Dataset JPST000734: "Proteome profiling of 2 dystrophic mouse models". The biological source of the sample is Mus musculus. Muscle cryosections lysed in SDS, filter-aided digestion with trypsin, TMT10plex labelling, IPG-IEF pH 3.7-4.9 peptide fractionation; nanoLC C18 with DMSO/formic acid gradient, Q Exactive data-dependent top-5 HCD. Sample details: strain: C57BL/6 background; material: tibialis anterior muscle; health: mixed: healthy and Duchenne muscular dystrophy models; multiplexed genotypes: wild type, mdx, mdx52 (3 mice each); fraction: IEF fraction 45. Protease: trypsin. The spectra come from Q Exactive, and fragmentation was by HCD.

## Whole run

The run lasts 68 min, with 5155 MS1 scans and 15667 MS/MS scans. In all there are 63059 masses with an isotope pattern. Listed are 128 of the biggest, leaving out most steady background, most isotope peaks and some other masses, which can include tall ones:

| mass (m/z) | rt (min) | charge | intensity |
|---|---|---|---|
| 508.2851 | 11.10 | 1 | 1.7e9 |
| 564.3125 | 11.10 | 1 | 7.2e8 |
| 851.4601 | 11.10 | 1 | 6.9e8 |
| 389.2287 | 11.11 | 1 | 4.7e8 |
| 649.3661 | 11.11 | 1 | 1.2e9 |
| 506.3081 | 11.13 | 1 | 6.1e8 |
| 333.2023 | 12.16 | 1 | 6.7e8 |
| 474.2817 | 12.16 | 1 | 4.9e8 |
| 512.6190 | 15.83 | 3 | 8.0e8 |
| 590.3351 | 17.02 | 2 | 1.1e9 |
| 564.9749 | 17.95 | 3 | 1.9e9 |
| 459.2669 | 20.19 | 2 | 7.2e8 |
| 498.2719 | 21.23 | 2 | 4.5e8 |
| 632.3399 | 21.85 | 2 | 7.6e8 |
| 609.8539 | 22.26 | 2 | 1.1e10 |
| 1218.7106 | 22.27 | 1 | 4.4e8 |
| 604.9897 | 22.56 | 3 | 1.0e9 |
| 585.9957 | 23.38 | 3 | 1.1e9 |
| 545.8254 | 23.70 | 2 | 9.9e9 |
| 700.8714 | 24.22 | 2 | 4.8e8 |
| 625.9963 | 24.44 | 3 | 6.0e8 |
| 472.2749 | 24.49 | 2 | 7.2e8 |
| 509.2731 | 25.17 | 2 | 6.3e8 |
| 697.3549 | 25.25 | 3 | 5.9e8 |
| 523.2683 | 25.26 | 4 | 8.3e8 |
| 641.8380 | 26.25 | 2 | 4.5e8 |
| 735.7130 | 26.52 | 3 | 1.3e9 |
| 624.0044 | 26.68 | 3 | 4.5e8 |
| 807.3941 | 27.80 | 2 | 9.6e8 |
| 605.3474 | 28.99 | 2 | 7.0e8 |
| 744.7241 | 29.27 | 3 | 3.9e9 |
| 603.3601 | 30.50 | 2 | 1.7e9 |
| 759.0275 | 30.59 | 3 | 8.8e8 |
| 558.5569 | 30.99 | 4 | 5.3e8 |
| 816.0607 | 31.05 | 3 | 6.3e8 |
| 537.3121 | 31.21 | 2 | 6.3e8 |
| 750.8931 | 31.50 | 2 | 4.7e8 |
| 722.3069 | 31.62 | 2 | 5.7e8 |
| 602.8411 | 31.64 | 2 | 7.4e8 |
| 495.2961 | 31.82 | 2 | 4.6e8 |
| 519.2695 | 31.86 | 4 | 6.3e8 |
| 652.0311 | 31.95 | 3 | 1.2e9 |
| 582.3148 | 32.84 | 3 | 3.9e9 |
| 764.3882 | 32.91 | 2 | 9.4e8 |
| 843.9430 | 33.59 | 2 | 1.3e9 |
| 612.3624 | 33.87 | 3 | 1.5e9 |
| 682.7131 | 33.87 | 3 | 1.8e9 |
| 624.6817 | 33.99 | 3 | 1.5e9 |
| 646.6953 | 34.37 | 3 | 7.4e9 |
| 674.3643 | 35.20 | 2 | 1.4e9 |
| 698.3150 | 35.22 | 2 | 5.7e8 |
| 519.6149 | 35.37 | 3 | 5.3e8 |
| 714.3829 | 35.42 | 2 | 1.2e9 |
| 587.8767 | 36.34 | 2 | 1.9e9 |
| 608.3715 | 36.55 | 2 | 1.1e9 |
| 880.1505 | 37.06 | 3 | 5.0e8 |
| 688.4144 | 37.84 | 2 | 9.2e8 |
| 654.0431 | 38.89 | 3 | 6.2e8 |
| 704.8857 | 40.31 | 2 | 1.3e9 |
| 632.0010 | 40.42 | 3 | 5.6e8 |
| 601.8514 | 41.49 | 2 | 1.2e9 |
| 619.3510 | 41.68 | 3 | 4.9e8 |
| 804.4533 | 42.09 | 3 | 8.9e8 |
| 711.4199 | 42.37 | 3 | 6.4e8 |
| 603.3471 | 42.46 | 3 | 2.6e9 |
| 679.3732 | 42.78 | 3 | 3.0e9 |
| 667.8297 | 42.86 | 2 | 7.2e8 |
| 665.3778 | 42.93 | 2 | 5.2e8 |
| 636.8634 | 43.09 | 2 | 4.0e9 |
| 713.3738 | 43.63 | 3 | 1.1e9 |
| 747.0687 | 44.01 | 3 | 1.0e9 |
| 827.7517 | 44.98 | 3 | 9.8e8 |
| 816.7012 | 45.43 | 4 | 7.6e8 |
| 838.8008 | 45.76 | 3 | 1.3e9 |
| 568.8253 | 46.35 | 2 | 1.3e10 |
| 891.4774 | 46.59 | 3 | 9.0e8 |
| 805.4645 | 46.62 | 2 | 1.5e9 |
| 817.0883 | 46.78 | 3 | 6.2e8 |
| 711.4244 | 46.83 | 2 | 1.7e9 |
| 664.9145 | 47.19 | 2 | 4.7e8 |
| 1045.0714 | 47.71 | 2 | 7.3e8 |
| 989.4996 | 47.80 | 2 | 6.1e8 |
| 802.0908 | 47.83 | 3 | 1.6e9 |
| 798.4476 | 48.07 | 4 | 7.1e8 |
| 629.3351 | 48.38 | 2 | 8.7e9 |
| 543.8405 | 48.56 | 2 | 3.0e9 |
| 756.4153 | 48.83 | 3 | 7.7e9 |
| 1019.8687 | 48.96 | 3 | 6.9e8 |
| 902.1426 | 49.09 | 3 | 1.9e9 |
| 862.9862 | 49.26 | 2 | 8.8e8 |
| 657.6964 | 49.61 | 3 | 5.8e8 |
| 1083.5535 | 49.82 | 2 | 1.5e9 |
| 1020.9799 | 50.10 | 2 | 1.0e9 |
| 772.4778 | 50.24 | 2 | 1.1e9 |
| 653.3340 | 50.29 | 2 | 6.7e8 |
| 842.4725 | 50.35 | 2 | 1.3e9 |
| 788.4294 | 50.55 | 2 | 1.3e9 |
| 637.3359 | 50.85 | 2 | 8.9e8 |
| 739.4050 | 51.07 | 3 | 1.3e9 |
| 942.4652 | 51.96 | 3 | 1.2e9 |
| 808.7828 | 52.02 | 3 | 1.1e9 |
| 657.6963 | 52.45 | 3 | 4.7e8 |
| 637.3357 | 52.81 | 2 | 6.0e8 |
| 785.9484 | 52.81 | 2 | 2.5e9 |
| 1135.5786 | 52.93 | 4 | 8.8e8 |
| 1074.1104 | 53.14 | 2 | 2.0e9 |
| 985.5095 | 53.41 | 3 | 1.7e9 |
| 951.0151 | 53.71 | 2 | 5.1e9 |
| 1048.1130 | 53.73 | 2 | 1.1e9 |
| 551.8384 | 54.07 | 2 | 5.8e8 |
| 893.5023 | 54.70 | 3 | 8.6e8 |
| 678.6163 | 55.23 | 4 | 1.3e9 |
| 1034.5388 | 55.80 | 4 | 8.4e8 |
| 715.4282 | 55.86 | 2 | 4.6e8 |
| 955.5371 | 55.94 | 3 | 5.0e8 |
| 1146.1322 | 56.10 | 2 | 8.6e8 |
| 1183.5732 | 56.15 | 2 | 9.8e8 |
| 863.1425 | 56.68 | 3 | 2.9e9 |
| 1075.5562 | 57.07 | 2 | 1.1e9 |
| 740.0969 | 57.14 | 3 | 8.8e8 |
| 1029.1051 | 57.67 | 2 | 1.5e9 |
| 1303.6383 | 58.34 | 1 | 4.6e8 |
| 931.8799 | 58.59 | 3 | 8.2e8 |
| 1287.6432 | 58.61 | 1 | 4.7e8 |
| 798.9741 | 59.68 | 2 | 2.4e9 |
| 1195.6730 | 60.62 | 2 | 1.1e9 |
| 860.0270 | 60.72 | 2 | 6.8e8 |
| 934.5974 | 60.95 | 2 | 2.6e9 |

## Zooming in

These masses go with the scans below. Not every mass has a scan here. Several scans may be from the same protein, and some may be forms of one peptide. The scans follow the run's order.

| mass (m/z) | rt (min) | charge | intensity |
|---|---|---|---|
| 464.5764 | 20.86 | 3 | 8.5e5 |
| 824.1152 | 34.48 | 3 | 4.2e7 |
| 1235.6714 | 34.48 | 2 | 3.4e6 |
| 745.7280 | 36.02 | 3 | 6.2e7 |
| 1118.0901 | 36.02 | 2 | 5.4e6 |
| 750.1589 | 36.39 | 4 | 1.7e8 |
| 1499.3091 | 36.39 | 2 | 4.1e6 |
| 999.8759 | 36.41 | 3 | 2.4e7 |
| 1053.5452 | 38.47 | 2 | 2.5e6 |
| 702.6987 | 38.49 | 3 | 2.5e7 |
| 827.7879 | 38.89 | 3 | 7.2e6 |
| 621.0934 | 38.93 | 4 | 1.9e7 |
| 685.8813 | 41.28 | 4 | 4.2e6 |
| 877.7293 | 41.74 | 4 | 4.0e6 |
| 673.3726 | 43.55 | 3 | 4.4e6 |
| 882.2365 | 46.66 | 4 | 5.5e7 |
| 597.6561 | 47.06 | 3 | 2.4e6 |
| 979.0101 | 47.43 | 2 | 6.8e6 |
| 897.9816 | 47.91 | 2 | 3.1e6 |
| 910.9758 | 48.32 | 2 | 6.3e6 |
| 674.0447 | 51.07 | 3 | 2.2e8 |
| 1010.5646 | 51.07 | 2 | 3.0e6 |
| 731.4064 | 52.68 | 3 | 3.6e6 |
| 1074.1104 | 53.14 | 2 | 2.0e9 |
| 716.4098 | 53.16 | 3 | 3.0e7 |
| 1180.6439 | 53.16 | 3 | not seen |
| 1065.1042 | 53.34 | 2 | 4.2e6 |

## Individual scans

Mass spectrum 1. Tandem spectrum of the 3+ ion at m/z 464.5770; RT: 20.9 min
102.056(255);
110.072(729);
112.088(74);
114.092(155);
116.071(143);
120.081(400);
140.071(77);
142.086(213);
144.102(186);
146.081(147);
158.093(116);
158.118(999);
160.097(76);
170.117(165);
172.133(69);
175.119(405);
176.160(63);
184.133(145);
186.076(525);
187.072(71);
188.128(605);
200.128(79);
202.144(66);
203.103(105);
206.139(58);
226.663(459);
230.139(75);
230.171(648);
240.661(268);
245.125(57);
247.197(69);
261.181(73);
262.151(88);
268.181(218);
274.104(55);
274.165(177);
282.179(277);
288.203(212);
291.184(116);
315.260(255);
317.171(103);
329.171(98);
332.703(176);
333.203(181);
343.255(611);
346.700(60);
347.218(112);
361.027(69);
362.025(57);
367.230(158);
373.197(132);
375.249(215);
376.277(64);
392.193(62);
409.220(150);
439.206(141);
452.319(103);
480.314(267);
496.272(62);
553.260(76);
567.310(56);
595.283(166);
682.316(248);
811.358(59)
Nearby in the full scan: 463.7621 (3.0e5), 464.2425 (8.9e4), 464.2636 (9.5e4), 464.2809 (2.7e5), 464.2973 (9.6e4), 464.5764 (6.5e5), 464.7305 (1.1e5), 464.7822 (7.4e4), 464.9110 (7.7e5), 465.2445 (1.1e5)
Labelled peaks: {"imm E": 102.056, "imm H": 110.072, "imm R-17": 112.088, "imm F": 120.081, "y1-17": 158.093, "y1": 175.119, "tag ion": 230.171, "b2^2": 240.661, "y2-17": 245.125, "y2": 262.151, "int. ESG": 274.104, "b3-18^2": 282.179, "b3^2": 291.184, "a1": 315.260, "b1": 343.255, "b4-18^2": 346.700, "y3-17": 392.193, "y3": 409.220, "a2": 452.319, "b2": 480.314, "y5": 595.283, "y6": 682.316, "y7": 811.358}
Ranking:
1. [TMT6plex]-LHTESGEFSR [99%]

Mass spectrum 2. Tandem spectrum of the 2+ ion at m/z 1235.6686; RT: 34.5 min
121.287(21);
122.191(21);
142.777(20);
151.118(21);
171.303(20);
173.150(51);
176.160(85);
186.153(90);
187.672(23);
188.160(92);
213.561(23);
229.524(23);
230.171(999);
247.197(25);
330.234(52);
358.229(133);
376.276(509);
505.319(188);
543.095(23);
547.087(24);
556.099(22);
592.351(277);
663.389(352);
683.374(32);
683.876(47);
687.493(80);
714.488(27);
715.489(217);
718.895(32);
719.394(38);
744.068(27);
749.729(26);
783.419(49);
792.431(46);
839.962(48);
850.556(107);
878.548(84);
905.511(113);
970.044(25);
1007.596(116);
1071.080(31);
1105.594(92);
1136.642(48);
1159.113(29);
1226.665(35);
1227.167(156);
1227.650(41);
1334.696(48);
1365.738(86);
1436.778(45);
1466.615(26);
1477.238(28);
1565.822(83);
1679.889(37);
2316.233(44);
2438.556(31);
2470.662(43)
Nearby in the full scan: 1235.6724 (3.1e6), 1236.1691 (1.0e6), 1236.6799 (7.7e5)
Labelled peaks: {"tag ion": 230.171, "a1": 330.234, "b1": 358.229, "y1": 376.276, "y2": 505.319, "y3": 592.351, "y4": 663.389, "b7^2": 683.374, "b7^2+i": 683.876, "a2": 687.493, "b2": 715.489, "b8^2": 718.895, "b8^2+i": 719.394, "b9^2": 783.419, "y5": 792.431, "b10^2": 839.962, "a3": 850.556, "b3": 878.548, "y6": 905.511, "b4": 1007.596, "y8": 1105.594, "b5": 1136.642, "prec-18^2": 1226.665, "prec-17^2": 1227.167, "y10": 1334.696, "b7": 1365.738, "b8": 1436.778, "b9": 1565.822}
Ranking:
1. [TMT6plex]-QK[TMT6plex]YEETQAELEASQ[Deamidated]K[TMT6plex] [99%]

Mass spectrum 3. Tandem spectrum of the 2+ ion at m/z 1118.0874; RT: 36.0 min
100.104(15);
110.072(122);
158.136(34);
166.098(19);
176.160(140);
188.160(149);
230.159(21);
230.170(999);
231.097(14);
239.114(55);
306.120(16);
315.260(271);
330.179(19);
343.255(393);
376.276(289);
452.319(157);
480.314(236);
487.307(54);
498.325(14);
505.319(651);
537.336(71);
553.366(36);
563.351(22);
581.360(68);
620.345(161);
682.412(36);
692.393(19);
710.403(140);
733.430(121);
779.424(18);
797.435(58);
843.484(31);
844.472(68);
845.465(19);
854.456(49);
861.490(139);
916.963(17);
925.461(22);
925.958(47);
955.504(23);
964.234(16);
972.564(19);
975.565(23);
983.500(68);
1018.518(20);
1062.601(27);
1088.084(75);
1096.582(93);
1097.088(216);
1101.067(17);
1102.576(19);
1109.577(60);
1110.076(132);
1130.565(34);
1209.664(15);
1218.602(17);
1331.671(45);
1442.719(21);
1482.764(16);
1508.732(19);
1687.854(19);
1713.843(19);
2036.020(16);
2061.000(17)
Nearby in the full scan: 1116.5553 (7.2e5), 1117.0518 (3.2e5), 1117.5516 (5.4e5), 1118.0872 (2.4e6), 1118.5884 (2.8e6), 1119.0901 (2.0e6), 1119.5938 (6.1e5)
Labelled peaks: {"imm H": 110.072, "tag ion": 230.170, "int. TE": 231.097, "int. HT": 239.114, "a1": 315.260, "b1": 343.255, "y1": 376.276, "a2": 452.319, "b2": 480.314, "y2-18": 487.307, "y2": 505.319, "a3": 553.366, "b3-18": 563.351, "b3": 581.360, "y3": 620.345, "a4": 682.412, "b4-18": 692.393, "b4": 710.403, "y4": 733.430, "b5-18": 779.424, "b5": 797.435, "b6": 854.456, "a7": 955.504, "b7": 983.500, "a8": 1102.576, "prec-17^2": 1109.577, "prec-17^2+i": 1110.076, "b8": 1130.565, "y11-17": 1508.732, "b13-17": 1713.843}
Ranking:
1. [TMT6plex]-LHTESGEFSRQ[Deamidated]LDEK[TMT6plex] [85%]
2. [TMT6plex]-LHTESGEFSRQLDEK[TMT6plex] with an M+1 precursor [5%]
A deamidated peptide is hard to tell from a heavier isotope of the unmodified one.

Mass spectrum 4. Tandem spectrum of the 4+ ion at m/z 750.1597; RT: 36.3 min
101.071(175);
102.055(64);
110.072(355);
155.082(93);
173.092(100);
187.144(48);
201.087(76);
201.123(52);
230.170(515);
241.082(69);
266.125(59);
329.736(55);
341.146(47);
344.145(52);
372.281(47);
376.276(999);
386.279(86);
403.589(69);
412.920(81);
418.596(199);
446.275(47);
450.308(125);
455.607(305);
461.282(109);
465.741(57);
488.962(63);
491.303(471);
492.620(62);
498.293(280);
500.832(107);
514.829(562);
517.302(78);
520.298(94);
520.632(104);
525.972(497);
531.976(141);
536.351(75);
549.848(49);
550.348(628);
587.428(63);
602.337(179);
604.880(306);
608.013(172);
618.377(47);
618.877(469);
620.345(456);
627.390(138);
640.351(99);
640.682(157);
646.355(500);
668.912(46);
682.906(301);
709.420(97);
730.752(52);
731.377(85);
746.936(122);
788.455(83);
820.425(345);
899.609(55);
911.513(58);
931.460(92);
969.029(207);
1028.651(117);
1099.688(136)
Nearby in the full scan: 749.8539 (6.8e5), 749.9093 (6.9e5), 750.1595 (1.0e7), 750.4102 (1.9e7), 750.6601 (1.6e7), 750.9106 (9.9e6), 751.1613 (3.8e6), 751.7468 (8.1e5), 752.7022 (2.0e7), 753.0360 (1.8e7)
Labelled peaks: {"imm Q": 101.071, "imm E": 102.055, "imm H": 110.072, "int. EA-28": 173.092, "int. EA": 201.087, "tag ion": 230.170, "int. HQ": 266.125, "b2^2": 329.736, "int. LDD": 344.145, "y1": 376.276, "b3^2": 386.279, "b7^3": 412.920, "b4^2": 450.308, "b8^3": 455.607, "y6-18^2": 465.741, "y2": 491.303, "b9^3": 498.293, "b5^2": 514.829, "b10^3": 531.976, "b6^2": 550.348, "b1": 587.428, "y3-18": 602.337, "b12^3": 608.013, "b7^2": 618.877, "y3": 620.345, "b13^3": 646.355, "b8^2": 682.906, "y4-18": 731.377, "b9^2": 746.936, "b10-18^2": 788.455, "y5": 820.425, "b4": 899.609, "b12^2": 911.513, "y6-17": 931.460, "b13^2": 969.029, "b5": 1028.651, "b6": 1099.688}
Ranking:
1. [TMT6plex]-K[TMT6plex]ALQEAHQQTLDDLQAEEDK[TMT6plex] [99%]

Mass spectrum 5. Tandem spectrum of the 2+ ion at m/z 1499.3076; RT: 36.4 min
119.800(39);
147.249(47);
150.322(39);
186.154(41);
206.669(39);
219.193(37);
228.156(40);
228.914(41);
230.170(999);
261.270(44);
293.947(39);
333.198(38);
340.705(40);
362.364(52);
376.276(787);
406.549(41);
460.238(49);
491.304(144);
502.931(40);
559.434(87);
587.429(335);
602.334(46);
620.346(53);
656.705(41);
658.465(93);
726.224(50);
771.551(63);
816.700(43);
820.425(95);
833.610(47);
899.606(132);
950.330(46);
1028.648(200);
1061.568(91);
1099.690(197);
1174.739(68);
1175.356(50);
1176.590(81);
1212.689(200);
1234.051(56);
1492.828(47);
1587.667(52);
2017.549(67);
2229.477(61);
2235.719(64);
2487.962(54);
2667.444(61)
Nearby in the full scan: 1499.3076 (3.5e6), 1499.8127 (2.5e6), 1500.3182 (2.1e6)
Same neutral mass as scan 4, in a different charge state and at about the same time. Shared peaks include scan 4's b1, b4, b5, b6, y1, y2, y3 and y5.
Labelled peaks: {"tag ion": 230.170, "y1": 376.276, "y2": 491.304, "a1": 559.434, "b1": 587.429, "y3-18": 602.334, "y3": 620.346, "b2": 658.465, "b3": 771.551, "y5": 820.425, "b4": 899.606, "b5": 1028.648, "y7": 1061.568, "b6": 1099.690, "y8": 1176.590}
Ranking:
1. [TMT6plex]-K[TMT6plex]ALQEAHQQTLDDLQAEEDK[TMT6plex] [99%]

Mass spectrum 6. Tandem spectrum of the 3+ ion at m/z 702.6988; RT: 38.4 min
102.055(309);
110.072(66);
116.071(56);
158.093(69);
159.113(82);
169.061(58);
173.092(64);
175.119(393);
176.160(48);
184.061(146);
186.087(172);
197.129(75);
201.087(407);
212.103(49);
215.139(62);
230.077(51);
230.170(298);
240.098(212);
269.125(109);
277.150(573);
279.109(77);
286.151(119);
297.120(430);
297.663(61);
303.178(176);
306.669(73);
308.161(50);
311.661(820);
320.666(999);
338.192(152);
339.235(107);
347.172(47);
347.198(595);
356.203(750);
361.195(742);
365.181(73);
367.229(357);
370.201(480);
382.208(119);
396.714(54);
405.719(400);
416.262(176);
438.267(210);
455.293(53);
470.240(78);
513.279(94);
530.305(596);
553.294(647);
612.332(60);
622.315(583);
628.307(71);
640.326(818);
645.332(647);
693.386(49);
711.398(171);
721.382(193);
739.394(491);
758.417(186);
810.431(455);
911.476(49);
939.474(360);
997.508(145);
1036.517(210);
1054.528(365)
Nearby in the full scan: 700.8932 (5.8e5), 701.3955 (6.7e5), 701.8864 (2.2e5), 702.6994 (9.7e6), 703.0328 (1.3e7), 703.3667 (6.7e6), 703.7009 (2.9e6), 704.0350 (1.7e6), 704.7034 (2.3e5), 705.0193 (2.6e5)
Labelled peaks: {"imm E": 102.055, "imm H": 110.072, "y1-17": 158.093, "int. GE[Dehydrated]": 169.061, "int. AE-28": 173.092, "y1": 175.119, "int. AE": 201.087, "int. E[Dehydrated]Q-28": 212.103, "int. DN": 230.077, "tag ion": 230.170, "int. E[Dehydrated]Q": 240.098, "b3^2": 277.150, "int. GE[Dehydrated]Q-18": 279.109, "y2-17": 286.151, "int. GE[Dehydrated]Q": 297.120, "y2": 303.178, "b4-18^2": 311.661, "b4^2": 320.666, "a1": 339.235, "b5-18^2": 361.195, "b1": 367.229, "b5^2": 370.201, "b6-18^2": 396.714, "b6^2": 405.719, "y3": 416.262, "b2": 438.267, "b7^2": 470.240, "y4-17": 513.279, "y4": 530.305, "b3": 553.294, "a4": 612.332, "b4-18": 622.315, "y5-17": 628.307, "b4": 640.326, "y5": 645.332, "a5": 711.398, "b5-18": 721.382, "b5": 739.394, "y6": 758.417, "b6": 810.431, "a7": 911.476, "b7": 939.474, "y8": 997.508, "y9-18": 1036.517, "y9": 1054.528}
Ranking:
1. [TMT6plex]-HADSVAELGE[Dehydrated]QIDNLQR [85%]

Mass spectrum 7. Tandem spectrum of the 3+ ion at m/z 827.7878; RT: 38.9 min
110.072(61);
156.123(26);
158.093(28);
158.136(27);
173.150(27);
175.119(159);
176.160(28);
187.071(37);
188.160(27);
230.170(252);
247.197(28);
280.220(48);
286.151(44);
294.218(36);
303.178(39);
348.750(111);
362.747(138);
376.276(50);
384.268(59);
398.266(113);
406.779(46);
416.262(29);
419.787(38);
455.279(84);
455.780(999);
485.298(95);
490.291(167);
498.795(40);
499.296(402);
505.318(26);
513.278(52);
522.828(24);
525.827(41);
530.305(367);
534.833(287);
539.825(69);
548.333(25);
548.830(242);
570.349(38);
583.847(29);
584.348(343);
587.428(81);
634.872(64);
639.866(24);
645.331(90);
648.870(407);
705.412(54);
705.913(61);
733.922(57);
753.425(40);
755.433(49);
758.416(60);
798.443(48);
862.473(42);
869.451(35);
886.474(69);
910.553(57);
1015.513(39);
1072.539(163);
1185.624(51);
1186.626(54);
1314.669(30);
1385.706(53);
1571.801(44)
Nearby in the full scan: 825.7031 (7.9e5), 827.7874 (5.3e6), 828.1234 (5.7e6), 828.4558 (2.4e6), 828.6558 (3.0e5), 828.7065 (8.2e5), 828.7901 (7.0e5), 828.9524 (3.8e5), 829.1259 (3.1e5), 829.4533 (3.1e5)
Compared with scan 6, the neutral mass is about 375.27 Da heavier. The peaks in common include that scan's y1, y2, y3, y4, y5 and y6.
Labelled peaks: {"imm H": 110.072, "y1-17": 158.093, "y1": 175.119, "int. AD": 187.071, "tag ion": 230.170, "y2-17": 286.151, "b1^2": 294.218, "y2": 303.178, "b2^2": 362.747, "b3^2": 398.266, "y3": 416.262, "b4^2": 455.780, "b5-18^2": 490.291, "b5^2": 499.296, "y4-17": 513.278, "y4": 530.305, "b6-18^2": 539.825, "b6^2": 548.830, "b7^2": 584.348, "b1": 587.428, "b8-18^2": 639.866, "y5": 645.331, "b8^2": 648.870, "b9^2": 705.412, "b9^2+i": 705.913, "b10^2": 733.922, "y6": 758.416, "b11^2": 798.443, "b12^2": 862.473, "y7-17": 869.451, "y7": 886.474, "b4": 910.553, "y8": 1015.513, "y9": 1072.539, "y10": 1185.624, "y10+i": 1186.626, "y11": 1314.669, "y12": 1385.706, "y14": 1571.801}
Ranking:
1. [TMT6plex]-K[TMT6plex]HADSVAELGEQIDNLQR [99%]

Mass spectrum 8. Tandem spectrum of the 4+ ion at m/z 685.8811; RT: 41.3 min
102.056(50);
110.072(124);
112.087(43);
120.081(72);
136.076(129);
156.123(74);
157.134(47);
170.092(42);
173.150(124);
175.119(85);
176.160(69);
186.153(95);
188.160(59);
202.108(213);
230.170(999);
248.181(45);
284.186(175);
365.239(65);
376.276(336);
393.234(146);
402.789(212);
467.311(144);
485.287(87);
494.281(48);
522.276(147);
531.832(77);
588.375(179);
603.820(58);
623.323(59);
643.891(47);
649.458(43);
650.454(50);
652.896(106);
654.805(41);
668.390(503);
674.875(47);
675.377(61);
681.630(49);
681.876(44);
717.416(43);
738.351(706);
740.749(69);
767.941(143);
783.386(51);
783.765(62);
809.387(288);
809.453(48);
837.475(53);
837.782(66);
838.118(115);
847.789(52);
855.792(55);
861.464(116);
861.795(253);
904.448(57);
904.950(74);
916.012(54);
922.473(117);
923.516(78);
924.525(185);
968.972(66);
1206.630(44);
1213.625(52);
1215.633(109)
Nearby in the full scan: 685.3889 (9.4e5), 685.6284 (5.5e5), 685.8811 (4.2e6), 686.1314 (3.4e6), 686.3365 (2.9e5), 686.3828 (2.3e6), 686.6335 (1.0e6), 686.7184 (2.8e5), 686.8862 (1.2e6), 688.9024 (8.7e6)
Labelled peaks: {"imm E": 102.056, "imm R-17": 112.087, "imm Y": 136.076, "tag ion": 230.170, "a1": 365.239, "y1": 376.276, "b1": 393.234, "y3^2": 402.789, "y4^2": 467.311, "a2": 494.281, "b2": 522.276, "y5^2": 531.832, "y6^2": 588.375, "b8^2": 603.820, "b3": 623.323, "y7-18^2": 643.891, "y7^2": 652.896, "y13^3": 668.390, "prec-17^4": 681.630, "prec-17^4+i": 681.876, "y8^2": 717.416, "b4": 738.351, "y9^2": 767.941, "b11^2": 783.386, "b5": 809.387, "y10-17^2": 837.475, "b13^2": 904.448, "b13^2+i": 904.950, "b6": 922.473, "b14^2": 968.972, "b8": 1206.630}
Ranking:
1. [TMT6plex]-YETDAIQRTEELEEAK[TMT6plex]K[TMT6plex] [99%]

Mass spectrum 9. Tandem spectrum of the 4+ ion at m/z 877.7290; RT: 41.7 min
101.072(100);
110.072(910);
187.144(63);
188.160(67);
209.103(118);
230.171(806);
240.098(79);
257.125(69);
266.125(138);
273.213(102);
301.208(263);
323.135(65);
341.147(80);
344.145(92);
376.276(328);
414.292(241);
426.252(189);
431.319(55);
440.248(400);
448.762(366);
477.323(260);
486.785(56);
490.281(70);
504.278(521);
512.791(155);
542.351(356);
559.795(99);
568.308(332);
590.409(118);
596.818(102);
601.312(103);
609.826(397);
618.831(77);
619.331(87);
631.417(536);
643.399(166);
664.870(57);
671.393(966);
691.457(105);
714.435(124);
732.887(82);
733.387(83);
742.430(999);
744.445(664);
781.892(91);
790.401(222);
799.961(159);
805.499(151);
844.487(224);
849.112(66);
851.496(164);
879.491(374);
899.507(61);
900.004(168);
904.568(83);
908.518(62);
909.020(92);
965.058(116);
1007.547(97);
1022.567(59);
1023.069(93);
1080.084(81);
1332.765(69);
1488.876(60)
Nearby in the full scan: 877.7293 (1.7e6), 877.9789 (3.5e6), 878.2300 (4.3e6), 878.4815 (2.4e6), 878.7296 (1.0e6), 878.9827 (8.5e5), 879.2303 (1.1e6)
Labelled peaks: {"imm Q": 101.072, "imm H": 110.072, "int. AH": 209.103, "tag ion": 230.171, "int. QQ": 257.125, "int. HQ": 266.125, "a1": 273.213, "b1": 301.208, "int. LDD": 344.145, "y1": 376.276, "b2": 414.292, "b6^2": 440.248, "y2": 477.323, "b7^2": 504.278, "b3": 542.351, "b8-17^2": 559.795, "b8^2": 568.308, "y3": 590.409, "b9-18^2": 609.826, "b9^2": 618.831, "b9^2+i": 619.331, "y7^2": 631.417, "a4": 643.399, "b4": 671.393, "y4": 691.457, "a5": 714.435, "b11^2": 732.887, "b11^2+i": 733.387, "b5": 742.430, "y9^2": 744.445, "b12-17^2": 781.892, "b12^2": 790.401, "y10-18^2": 799.961, "y5": 805.499, "y11^2": 844.487, "a6": 851.496, "b6": 879.491, "y12-18^2": 899.507, "y12-17^2": 900.004, "y6": 904.568, "y12^2": 908.518, "y12^2+i": 909.020, "y13^2": 965.058, "b7": 1007.547, "y14^2": 1022.567, "y14^2+i": 1023.069, "y15^2": 1080.084}
Ranking:
1. [TMT6plex]-ALQEAHQQTLDDLQAEED[Dehydrated]K[TMT6plex]VNTLTK[TMT6plex] [75%]
2. [TMT6plex]-ALQEAHQQTLDDLQAEE[Dehydrated]DK[TMT6plex]VNTLTK[TMT6plex] [15%]
The site of the modification is ambiguous.

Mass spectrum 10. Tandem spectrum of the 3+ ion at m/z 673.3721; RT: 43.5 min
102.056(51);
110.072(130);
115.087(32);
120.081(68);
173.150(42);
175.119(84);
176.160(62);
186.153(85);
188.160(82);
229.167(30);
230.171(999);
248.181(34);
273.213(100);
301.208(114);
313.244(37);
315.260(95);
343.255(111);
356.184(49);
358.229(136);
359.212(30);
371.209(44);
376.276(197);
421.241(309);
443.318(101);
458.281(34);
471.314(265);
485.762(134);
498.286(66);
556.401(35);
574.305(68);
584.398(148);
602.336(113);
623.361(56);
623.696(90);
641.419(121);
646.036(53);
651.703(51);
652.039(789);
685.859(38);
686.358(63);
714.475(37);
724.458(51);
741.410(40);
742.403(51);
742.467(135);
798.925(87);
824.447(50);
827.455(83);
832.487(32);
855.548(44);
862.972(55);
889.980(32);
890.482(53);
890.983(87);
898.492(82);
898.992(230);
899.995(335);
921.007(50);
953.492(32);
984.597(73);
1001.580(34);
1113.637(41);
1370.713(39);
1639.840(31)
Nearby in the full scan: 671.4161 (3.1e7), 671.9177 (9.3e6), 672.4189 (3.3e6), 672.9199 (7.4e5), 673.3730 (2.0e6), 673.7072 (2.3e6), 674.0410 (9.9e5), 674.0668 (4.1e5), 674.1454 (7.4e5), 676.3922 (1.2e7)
Labelled peaks: {"imm E": 102.056, "tag ion": 230.171, "a1": 273.213, "b1": 301.208, "b2": 358.229, "y4-17^2": 371.209, "y1": 376.276, "a3": 443.318, "b3": 471.314, "a4": 556.401, "b4": 584.398, "y3": 602.336, "b5": 641.419, "prec-64^3": 652.039, "a6": 714.475, "b6-18": 724.458, "y4-17": 741.410, "b6": 742.467, "b7": 855.548, "b8": 984.597, "b9": 1113.637, "y10-64": 1370.713}
Ranking:
1. [TMT6plex]-AGLLGTLEEM[Oxidation]RD[Dehydrated]EK[TMT6plex] [75%]
2. [TMT6plex]-AGLLGTLEEM[Oxidation]RDE[Dehydrated]K[TMT6plex] [15%]
The site of the modification is ambiguous.

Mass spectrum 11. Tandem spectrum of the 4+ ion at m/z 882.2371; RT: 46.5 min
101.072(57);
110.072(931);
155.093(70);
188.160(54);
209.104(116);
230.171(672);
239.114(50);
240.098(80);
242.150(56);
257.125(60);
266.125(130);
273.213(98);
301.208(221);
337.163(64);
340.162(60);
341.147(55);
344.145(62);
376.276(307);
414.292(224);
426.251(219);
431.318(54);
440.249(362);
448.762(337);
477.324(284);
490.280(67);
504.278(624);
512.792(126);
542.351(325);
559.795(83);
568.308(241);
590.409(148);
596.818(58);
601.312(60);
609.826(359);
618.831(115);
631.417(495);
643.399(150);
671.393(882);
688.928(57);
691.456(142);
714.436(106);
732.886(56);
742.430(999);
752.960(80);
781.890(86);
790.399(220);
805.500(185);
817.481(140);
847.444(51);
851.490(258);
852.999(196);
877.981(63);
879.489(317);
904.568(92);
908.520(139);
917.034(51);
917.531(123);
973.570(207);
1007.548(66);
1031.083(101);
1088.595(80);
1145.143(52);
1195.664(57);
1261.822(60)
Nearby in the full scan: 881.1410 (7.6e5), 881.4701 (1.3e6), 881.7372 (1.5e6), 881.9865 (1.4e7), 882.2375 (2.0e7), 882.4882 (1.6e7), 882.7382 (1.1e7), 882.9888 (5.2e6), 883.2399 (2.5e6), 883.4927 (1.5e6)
Labelled peaks: {"imm Q": 101.072, "imm H": 110.072, "int. AH": 209.104, "tag ion": 230.171, "int. LQ": 242.150, "int. QQ": 257.125, "int. HQ": 266.125, "a1": 273.213, "b1": 301.208, "int. AHQ": 337.163, "int. LDD": 344.145, "y1": 376.276, "b2": 414.292, "b6^2": 440.249, "y2": 477.324, "b7^2": 504.278, "b3": 542.351, "b8-17^2": 559.795, "b8^2": 568.308, "y3": 590.409, "b9-18^2": 609.826, "b9^2": 618.831, "y7^2": 631.417, "a4": 643.399, "b4": 671.393, "y8^2": 688.928, "y4": 691.456, "a5": 714.436, "b11^2": 732.886, "b5": 742.430, "b12-17^2": 781.890, "b12^2": 790.399, "y5": 805.500, "a6": 851.490, "prec-17^4": 877.981, "b6": 879.489, "y6": 904.568, "y12-18^2": 908.520, "b7": 1007.548, "y7": 1261.822}
Ranking:
1. [TMT6plex]-ALQEAHQQTLDDLQAEEDK[TMT6plex]VNTLTK[TMT6plex] [90%]

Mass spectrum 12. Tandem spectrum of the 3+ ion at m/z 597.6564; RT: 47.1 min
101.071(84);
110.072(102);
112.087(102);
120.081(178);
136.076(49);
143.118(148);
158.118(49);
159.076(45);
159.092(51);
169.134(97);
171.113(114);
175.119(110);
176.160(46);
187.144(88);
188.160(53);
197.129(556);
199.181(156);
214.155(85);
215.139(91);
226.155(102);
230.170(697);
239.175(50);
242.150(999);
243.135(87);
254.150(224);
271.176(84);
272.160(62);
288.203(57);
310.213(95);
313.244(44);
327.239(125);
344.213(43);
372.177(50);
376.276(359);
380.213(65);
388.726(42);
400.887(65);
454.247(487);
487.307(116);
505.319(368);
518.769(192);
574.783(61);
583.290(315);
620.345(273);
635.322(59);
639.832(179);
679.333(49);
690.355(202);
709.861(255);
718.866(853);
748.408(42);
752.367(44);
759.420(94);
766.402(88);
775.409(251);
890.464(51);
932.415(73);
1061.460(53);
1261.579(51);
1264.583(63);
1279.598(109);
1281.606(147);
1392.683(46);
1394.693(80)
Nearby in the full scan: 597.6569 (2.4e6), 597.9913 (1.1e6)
Labelled peaks: {"a2": 101.071, "imm R-17": 112.087, "int. GL-28": 143.118, "int. GT": 159.076, "int. GL": 171.113, "int. TL-28": 187.144, "int. TL-18": 197.129, "a3": 214.155, "int. TL": 215.139, "tag ion": 230.170, "b3": 242.150, "int. LE": 243.135, "int. LGT-18": 254.150, "int. LGT": 272.160, "int. LEE": 372.177, "y1": 376.276, "y4-17^2": 380.213, "y4^2": 388.726, "y5^2": 454.247, "y2-18": 487.307, "y2": 505.319, "y6^2": 518.769, "y7^2": 583.290, "y3": 620.345, "y8^2": 639.832, "y9^2": 690.355, "y10-18^2": 709.861, "y10^2": 718.866, "y4-17": 759.420, "y11-18^2": 766.402, "y11^2": 775.409, "y5-17": 890.464}
Ranking:
1. AGLLGTLEEMRDEK[TMT6plex] [99%]

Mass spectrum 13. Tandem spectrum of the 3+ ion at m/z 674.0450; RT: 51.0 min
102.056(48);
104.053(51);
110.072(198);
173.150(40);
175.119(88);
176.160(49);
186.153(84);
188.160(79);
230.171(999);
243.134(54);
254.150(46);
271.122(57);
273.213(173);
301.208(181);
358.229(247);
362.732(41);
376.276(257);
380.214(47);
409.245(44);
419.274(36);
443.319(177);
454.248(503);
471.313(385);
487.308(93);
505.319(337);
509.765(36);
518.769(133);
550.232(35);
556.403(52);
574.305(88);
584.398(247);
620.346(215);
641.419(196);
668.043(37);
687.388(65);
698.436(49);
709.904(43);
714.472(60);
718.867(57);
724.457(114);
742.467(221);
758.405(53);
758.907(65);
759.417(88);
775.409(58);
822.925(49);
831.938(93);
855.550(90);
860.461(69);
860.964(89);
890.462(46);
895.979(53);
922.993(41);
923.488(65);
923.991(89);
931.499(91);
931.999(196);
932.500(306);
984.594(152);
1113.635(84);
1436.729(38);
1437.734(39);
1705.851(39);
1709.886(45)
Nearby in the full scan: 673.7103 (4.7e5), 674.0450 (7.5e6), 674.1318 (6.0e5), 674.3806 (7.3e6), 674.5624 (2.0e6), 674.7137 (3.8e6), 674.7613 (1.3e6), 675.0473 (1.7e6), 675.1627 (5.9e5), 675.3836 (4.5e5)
Against scan 12, the neutral mass is about 229.17 Da heavier. Shared peaks include that scan's y1, y2, y3, y5^2, y6^2, y10^2 and y11^2. Moved by the same mass: that scan's b3 to 471.313.
Labelled peaks: {"imm E": 102.056, "imm M": 104.053, "tag ion": 230.171, "int. LE": 243.134, "a1": 273.213, "b1": 301.208, "b2": 358.229, "y1": 376.276, "y4-17^2": 380.214, "a3": 443.319, "y5^2": 454.248, "b3": 471.313, "y2-18": 487.308, "y2": 505.319, "y6-18^2": 509.765, "y6^2": 518.769, "a4": 556.403, "b4": 584.398, "y3": 620.346, "b5": 641.419, "prec-18^3": 668.043, "a6": 714.472, "y10^2": 718.867, "b6-18": 724.457, "b6": 742.467, "b12^2": 758.405, "b12^2+i": 758.907, "y4-17": 759.417, "y11^2": 775.409, "b13^2": 822.925, "b7": 855.550, "y13^2": 860.461, "y13^2+i": 860.964, "y5-17": 890.462, "b8": 984.594, "b9": 1113.635, "y10": 1436.729, "y10+i": 1437.734}
Ranking:
1. [TMT6plex]-AGLLGTLEEMRDEK[TMT6plex] [99%]

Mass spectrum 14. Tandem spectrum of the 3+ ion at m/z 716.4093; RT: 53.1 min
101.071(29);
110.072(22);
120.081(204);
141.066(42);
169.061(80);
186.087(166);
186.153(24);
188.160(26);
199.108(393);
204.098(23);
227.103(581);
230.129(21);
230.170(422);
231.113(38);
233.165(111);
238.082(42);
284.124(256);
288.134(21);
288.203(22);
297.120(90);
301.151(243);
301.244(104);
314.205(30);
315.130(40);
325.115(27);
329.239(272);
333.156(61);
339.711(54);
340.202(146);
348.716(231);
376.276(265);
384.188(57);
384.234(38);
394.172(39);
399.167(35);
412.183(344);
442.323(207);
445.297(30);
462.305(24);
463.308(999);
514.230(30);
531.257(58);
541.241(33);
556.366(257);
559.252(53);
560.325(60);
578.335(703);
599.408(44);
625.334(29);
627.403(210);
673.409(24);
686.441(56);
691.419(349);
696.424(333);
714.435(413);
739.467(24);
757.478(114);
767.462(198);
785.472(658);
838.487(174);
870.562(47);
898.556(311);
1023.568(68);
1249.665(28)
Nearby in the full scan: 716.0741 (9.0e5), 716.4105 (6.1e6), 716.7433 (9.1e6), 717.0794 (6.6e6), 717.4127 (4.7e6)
Labelled peaks: {"imm Q": 101.071, "imm F": 120.081, "int. NA": 186.087, "int. PE-28": 199.108, "int. PE": 227.103, "tag ion": 230.170, "int. PEG": 284.124, "int. EGQ-18": 297.120, "a1": 301.244, "int. EGQ": 315.130, "b1": 329.239, "int. GQF": 333.156, "y1": 376.276, "int. PEGQ": 412.183, "b2": 442.323, "y2-18": 445.297, "y2": 463.308, "b3": 556.366, "int. PEGQF": 559.252, "y3-18": 560.325, "y3": 578.335, "a4": 599.408, "y9^2": 625.334, "b4": 627.403, "y4-18": 673.409, "a5": 686.441, "y4": 691.419, "b5-18": 696.424, "b5": 714.435, "a6": 757.478, "b6-18": 767.462, "b6": 785.472, "y5": 838.487, "a7": 870.562, "b7": 898.556, "y7": 1023.568, "y9": 1249.665}
Ranking:
1. [TMT6plex]-VLNASAIPEGQFIDSK[TMT6plex] [99%]

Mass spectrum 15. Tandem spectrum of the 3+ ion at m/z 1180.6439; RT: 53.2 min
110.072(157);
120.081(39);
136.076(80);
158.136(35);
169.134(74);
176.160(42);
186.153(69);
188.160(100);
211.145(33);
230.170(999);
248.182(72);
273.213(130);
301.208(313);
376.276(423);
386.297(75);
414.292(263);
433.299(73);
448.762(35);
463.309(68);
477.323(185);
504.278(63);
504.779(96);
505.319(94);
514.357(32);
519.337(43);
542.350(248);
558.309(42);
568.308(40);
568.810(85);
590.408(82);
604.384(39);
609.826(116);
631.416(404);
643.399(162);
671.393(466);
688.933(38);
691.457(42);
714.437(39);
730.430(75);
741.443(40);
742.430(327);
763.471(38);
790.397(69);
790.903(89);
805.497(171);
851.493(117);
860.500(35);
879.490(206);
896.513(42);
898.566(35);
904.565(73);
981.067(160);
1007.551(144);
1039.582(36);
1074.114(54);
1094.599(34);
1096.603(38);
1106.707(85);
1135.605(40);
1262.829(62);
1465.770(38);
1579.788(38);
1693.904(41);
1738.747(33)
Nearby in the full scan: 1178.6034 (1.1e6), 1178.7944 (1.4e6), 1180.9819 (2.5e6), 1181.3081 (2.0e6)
Labelled peaks: {"imm H": 110.072, "tag ion": 230.170, "a1": 273.213, "b1": 301.208, "y1": 376.276, "a2": 386.297, "b2": 414.292, "y2": 477.323, "b7^2": 504.278, "a3": 514.357, "b3": 542.350, "b8^2": 568.308, "y3": 590.408, "b9-18^2": 609.826, "y7^2": 631.416, "a4": 643.399, "b4": 671.393, "y8^2": 688.933, "y4": 691.457, "a5": 714.437, "b5": 742.430, "b12^2": 790.397, "b12^2+i": 790.903, "y5": 805.497, "y11-18^2": 851.493, "y11^2": 860.500, "b6": 879.490, "y6": 904.565, "y13^2": 981.067, "b7": 1007.551, "b8": 1135.605, "b12": 1579.788}
Ranking:
1. [TMT6plex]-ALQEAHQQTLDDLQAEE[Methyl]DK[TMT6plex]VNTLTK[TMT6plex] [45%]
2. [TMT6plex]-ALQEAHQQTLDDLQAE[Methyl]EDK[TMT6plex]VNTLTK[TMT6plex] [40%]
3. [TMT6plex]-ALQEAHQQTLDDLQAEED[Methyl]K[TMT6plex]VNTLTK[TMT6plex] [5%]
The site of the modification is ambiguous.

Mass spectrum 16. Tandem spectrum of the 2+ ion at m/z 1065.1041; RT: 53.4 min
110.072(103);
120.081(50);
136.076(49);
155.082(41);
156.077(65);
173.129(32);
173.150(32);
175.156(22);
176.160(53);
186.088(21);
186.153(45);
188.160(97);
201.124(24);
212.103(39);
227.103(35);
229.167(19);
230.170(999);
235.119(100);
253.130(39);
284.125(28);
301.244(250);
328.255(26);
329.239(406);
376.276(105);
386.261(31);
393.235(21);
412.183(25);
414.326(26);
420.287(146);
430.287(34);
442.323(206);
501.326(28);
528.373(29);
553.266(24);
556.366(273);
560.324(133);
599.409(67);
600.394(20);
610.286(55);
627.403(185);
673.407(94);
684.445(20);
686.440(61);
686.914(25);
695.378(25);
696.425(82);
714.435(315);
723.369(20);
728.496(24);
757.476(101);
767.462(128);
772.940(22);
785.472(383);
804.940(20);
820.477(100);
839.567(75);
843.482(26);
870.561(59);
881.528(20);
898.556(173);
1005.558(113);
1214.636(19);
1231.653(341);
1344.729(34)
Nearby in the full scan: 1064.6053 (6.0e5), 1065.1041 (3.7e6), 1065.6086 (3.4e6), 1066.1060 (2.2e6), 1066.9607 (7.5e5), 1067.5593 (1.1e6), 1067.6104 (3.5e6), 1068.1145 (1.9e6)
Relative to scan 14, this peptide measures about 18.01 Da lighter. Recurring here: scan 14's b1, b2, b3, b4, b5, b6, b7 and y1. Shifted by that mass: that scan's y3 to 560.324, y4 to 673.407, y5 to 820.477, y7 to 1005.558, y9 to 1231.653.
Labelled peaks: {"imm F": 120.081, "int. NA": 186.088, "int. PE": 227.103, "tag ion": 230.170, "int. PEG": 284.125, "a1": 301.244, "b1": 329.239, "y1": 376.276, "int. PEGQ": 412.183, "a2": 414.326, "b2": 442.323, "a3": 528.373, "b3": 556.366, "y3": 560.324, "a4": 599.409, "b4": 627.403, "y4": 673.407, "a5": 686.440, "b5-18": 696.425, "b5": 714.435, "a6": 757.476, "b6-18": 767.462, "b6": 785.472, "y5": 820.477, "a7": 870.561, "b7-17": 881.528, "b7": 898.556, "y7": 1005.558, "y9-17": 1214.636, "y9": 1231.653, "y10": 1344.729}
Ranking:
1. [TMT6plex]-VLNASAIPEGQFID[Dehydrated]SK[TMT6plex] [80%]
2. [TMT6plex]-VLNASAIPEGQFIDS[Dehydrated]K[TMT6plex] [10%]
The site of the modification is ambiguous.

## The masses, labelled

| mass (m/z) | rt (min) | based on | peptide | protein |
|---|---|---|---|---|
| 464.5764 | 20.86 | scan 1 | [TMT6plex]-LHTESGEFSR | Myh4 |
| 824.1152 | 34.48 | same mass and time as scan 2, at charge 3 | [TMT6plex]-QK[TMT6plex]YEETQAELEASQ[Deamidated]K[TMT6plex] | Myh4 |
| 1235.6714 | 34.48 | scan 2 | [TMT6plex]-QK[TMT6plex]YEETQAELEASQ[Deamidated]K[TMT6plex] | Myh4 |
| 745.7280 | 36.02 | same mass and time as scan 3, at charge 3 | [TMT6plex]-LHTESGEFSRQ[Deamidated]LDEK[TMT6plex] | Myh4 |
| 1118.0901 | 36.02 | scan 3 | [TMT6plex]-LHTESGEFSRQ[Deamidated]LDEK[TMT6plex] | Myh4 |
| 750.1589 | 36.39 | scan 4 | [TMT6plex]-K[TMT6plex]ALQEAHQQTLDDLQAEEDK[TMT6plex] | Myh4 (or a close relative) |
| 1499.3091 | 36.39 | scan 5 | [TMT6plex]-K[TMT6plex]ALQEAHQQTLDDLQAEEDK[TMT6plex] | Myh4 (or a close relative) |
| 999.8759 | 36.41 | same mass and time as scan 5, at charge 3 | [TMT6plex]-K[TMT6plex]ALQEAHQQTLDDLQAEEDK[TMT6plex] | Myh4 (or a close relative) |
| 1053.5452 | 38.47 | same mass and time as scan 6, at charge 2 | [TMT6plex]-HADSVAELGE[Dehydrated]QIDNLQR | Myh4 (or a close relative) |
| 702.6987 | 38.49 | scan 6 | [TMT6plex]-HADSVAELGE[Dehydrated]QIDNLQR | Myh4 (or a close relative) |
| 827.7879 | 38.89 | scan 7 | [TMT6plex]-K[TMT6plex]HADSVAELGEQIDNLQR | Myh4 (or a close relative) |
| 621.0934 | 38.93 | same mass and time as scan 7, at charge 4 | [TMT6plex]-K[TMT6plex]HADSVAELGEQIDNLQR | Myh4 (or a close relative) |
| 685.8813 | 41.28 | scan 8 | [TMT6plex]-YETDAIQRTEELEEAK[TMT6plex]K[TMT6plex] | Myh4 (or a close relative) |
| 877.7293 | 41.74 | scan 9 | [TMT6plex]-ALQEAHQQTLDDLQAEED[Dehydrated]K[TMT6plex]VNTLTK[TMT6plex] (site uncertain) | Myh4 (or a close relative) |
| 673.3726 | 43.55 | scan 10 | [TMT6plex]-AGLLGTLEEM[Oxidation]RD[Dehydrated]EK[TMT6plex] (site uncertain) | Myh4 |
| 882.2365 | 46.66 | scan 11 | [TMT6plex]-ALQEAHQQTLDDLQAEEDK[TMT6plex]VNTLTK[TMT6plex] | Myh4 (or a close relative) |
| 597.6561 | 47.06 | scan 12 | AGLLGTLEEMRDEK[TMT6plex] | Myh4 |
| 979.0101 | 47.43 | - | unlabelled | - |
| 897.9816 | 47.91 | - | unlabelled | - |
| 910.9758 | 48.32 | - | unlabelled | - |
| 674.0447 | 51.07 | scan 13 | [TMT6plex]-AGLLGTLEEMRDEK[TMT6plex] | Myh4 |
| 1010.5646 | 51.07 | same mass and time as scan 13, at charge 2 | [TMT6plex]-AGLLGTLEEMRDEK[TMT6plex] | Myh4 |
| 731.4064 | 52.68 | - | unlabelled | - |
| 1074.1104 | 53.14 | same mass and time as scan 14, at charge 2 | [TMT6plex]-VLNASAIPEGQFIDSK[TMT6plex] | Myh4 (or a close relative) |
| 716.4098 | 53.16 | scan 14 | [TMT6plex]-VLNASAIPEGQFIDSK[TMT6plex] | Myh4 (or a close relative) |
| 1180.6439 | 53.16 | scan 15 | [TMT6plex]-ALQEAHQQTLDDLQAEE[Methyl]DK[TMT6plex]VNTLTK[TMT6plex] (site uncertain) | Myh4 (or a close relative) |
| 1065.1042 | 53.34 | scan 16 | [TMT6plex]-VLNASAIPEGQFID[Dehydrated]SK[TMT6plex] (site uncertain) | Myh4 (or a close relative) |

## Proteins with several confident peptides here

- Scans 1, 2, 3, 4, 5, 6, 7, 8, 9, 10, 11, 12, 13, 14, 15 and 16: 10 peptides of Myosin-4 (Myh4, Q5SX39). These scans cover residues 728-743, 771-784, 1001-1026, 1199-1216, 1284-1298, 1379-1395 and 1462-1476 of its 1939 residues. 6 of the peptides could also come from a close relative.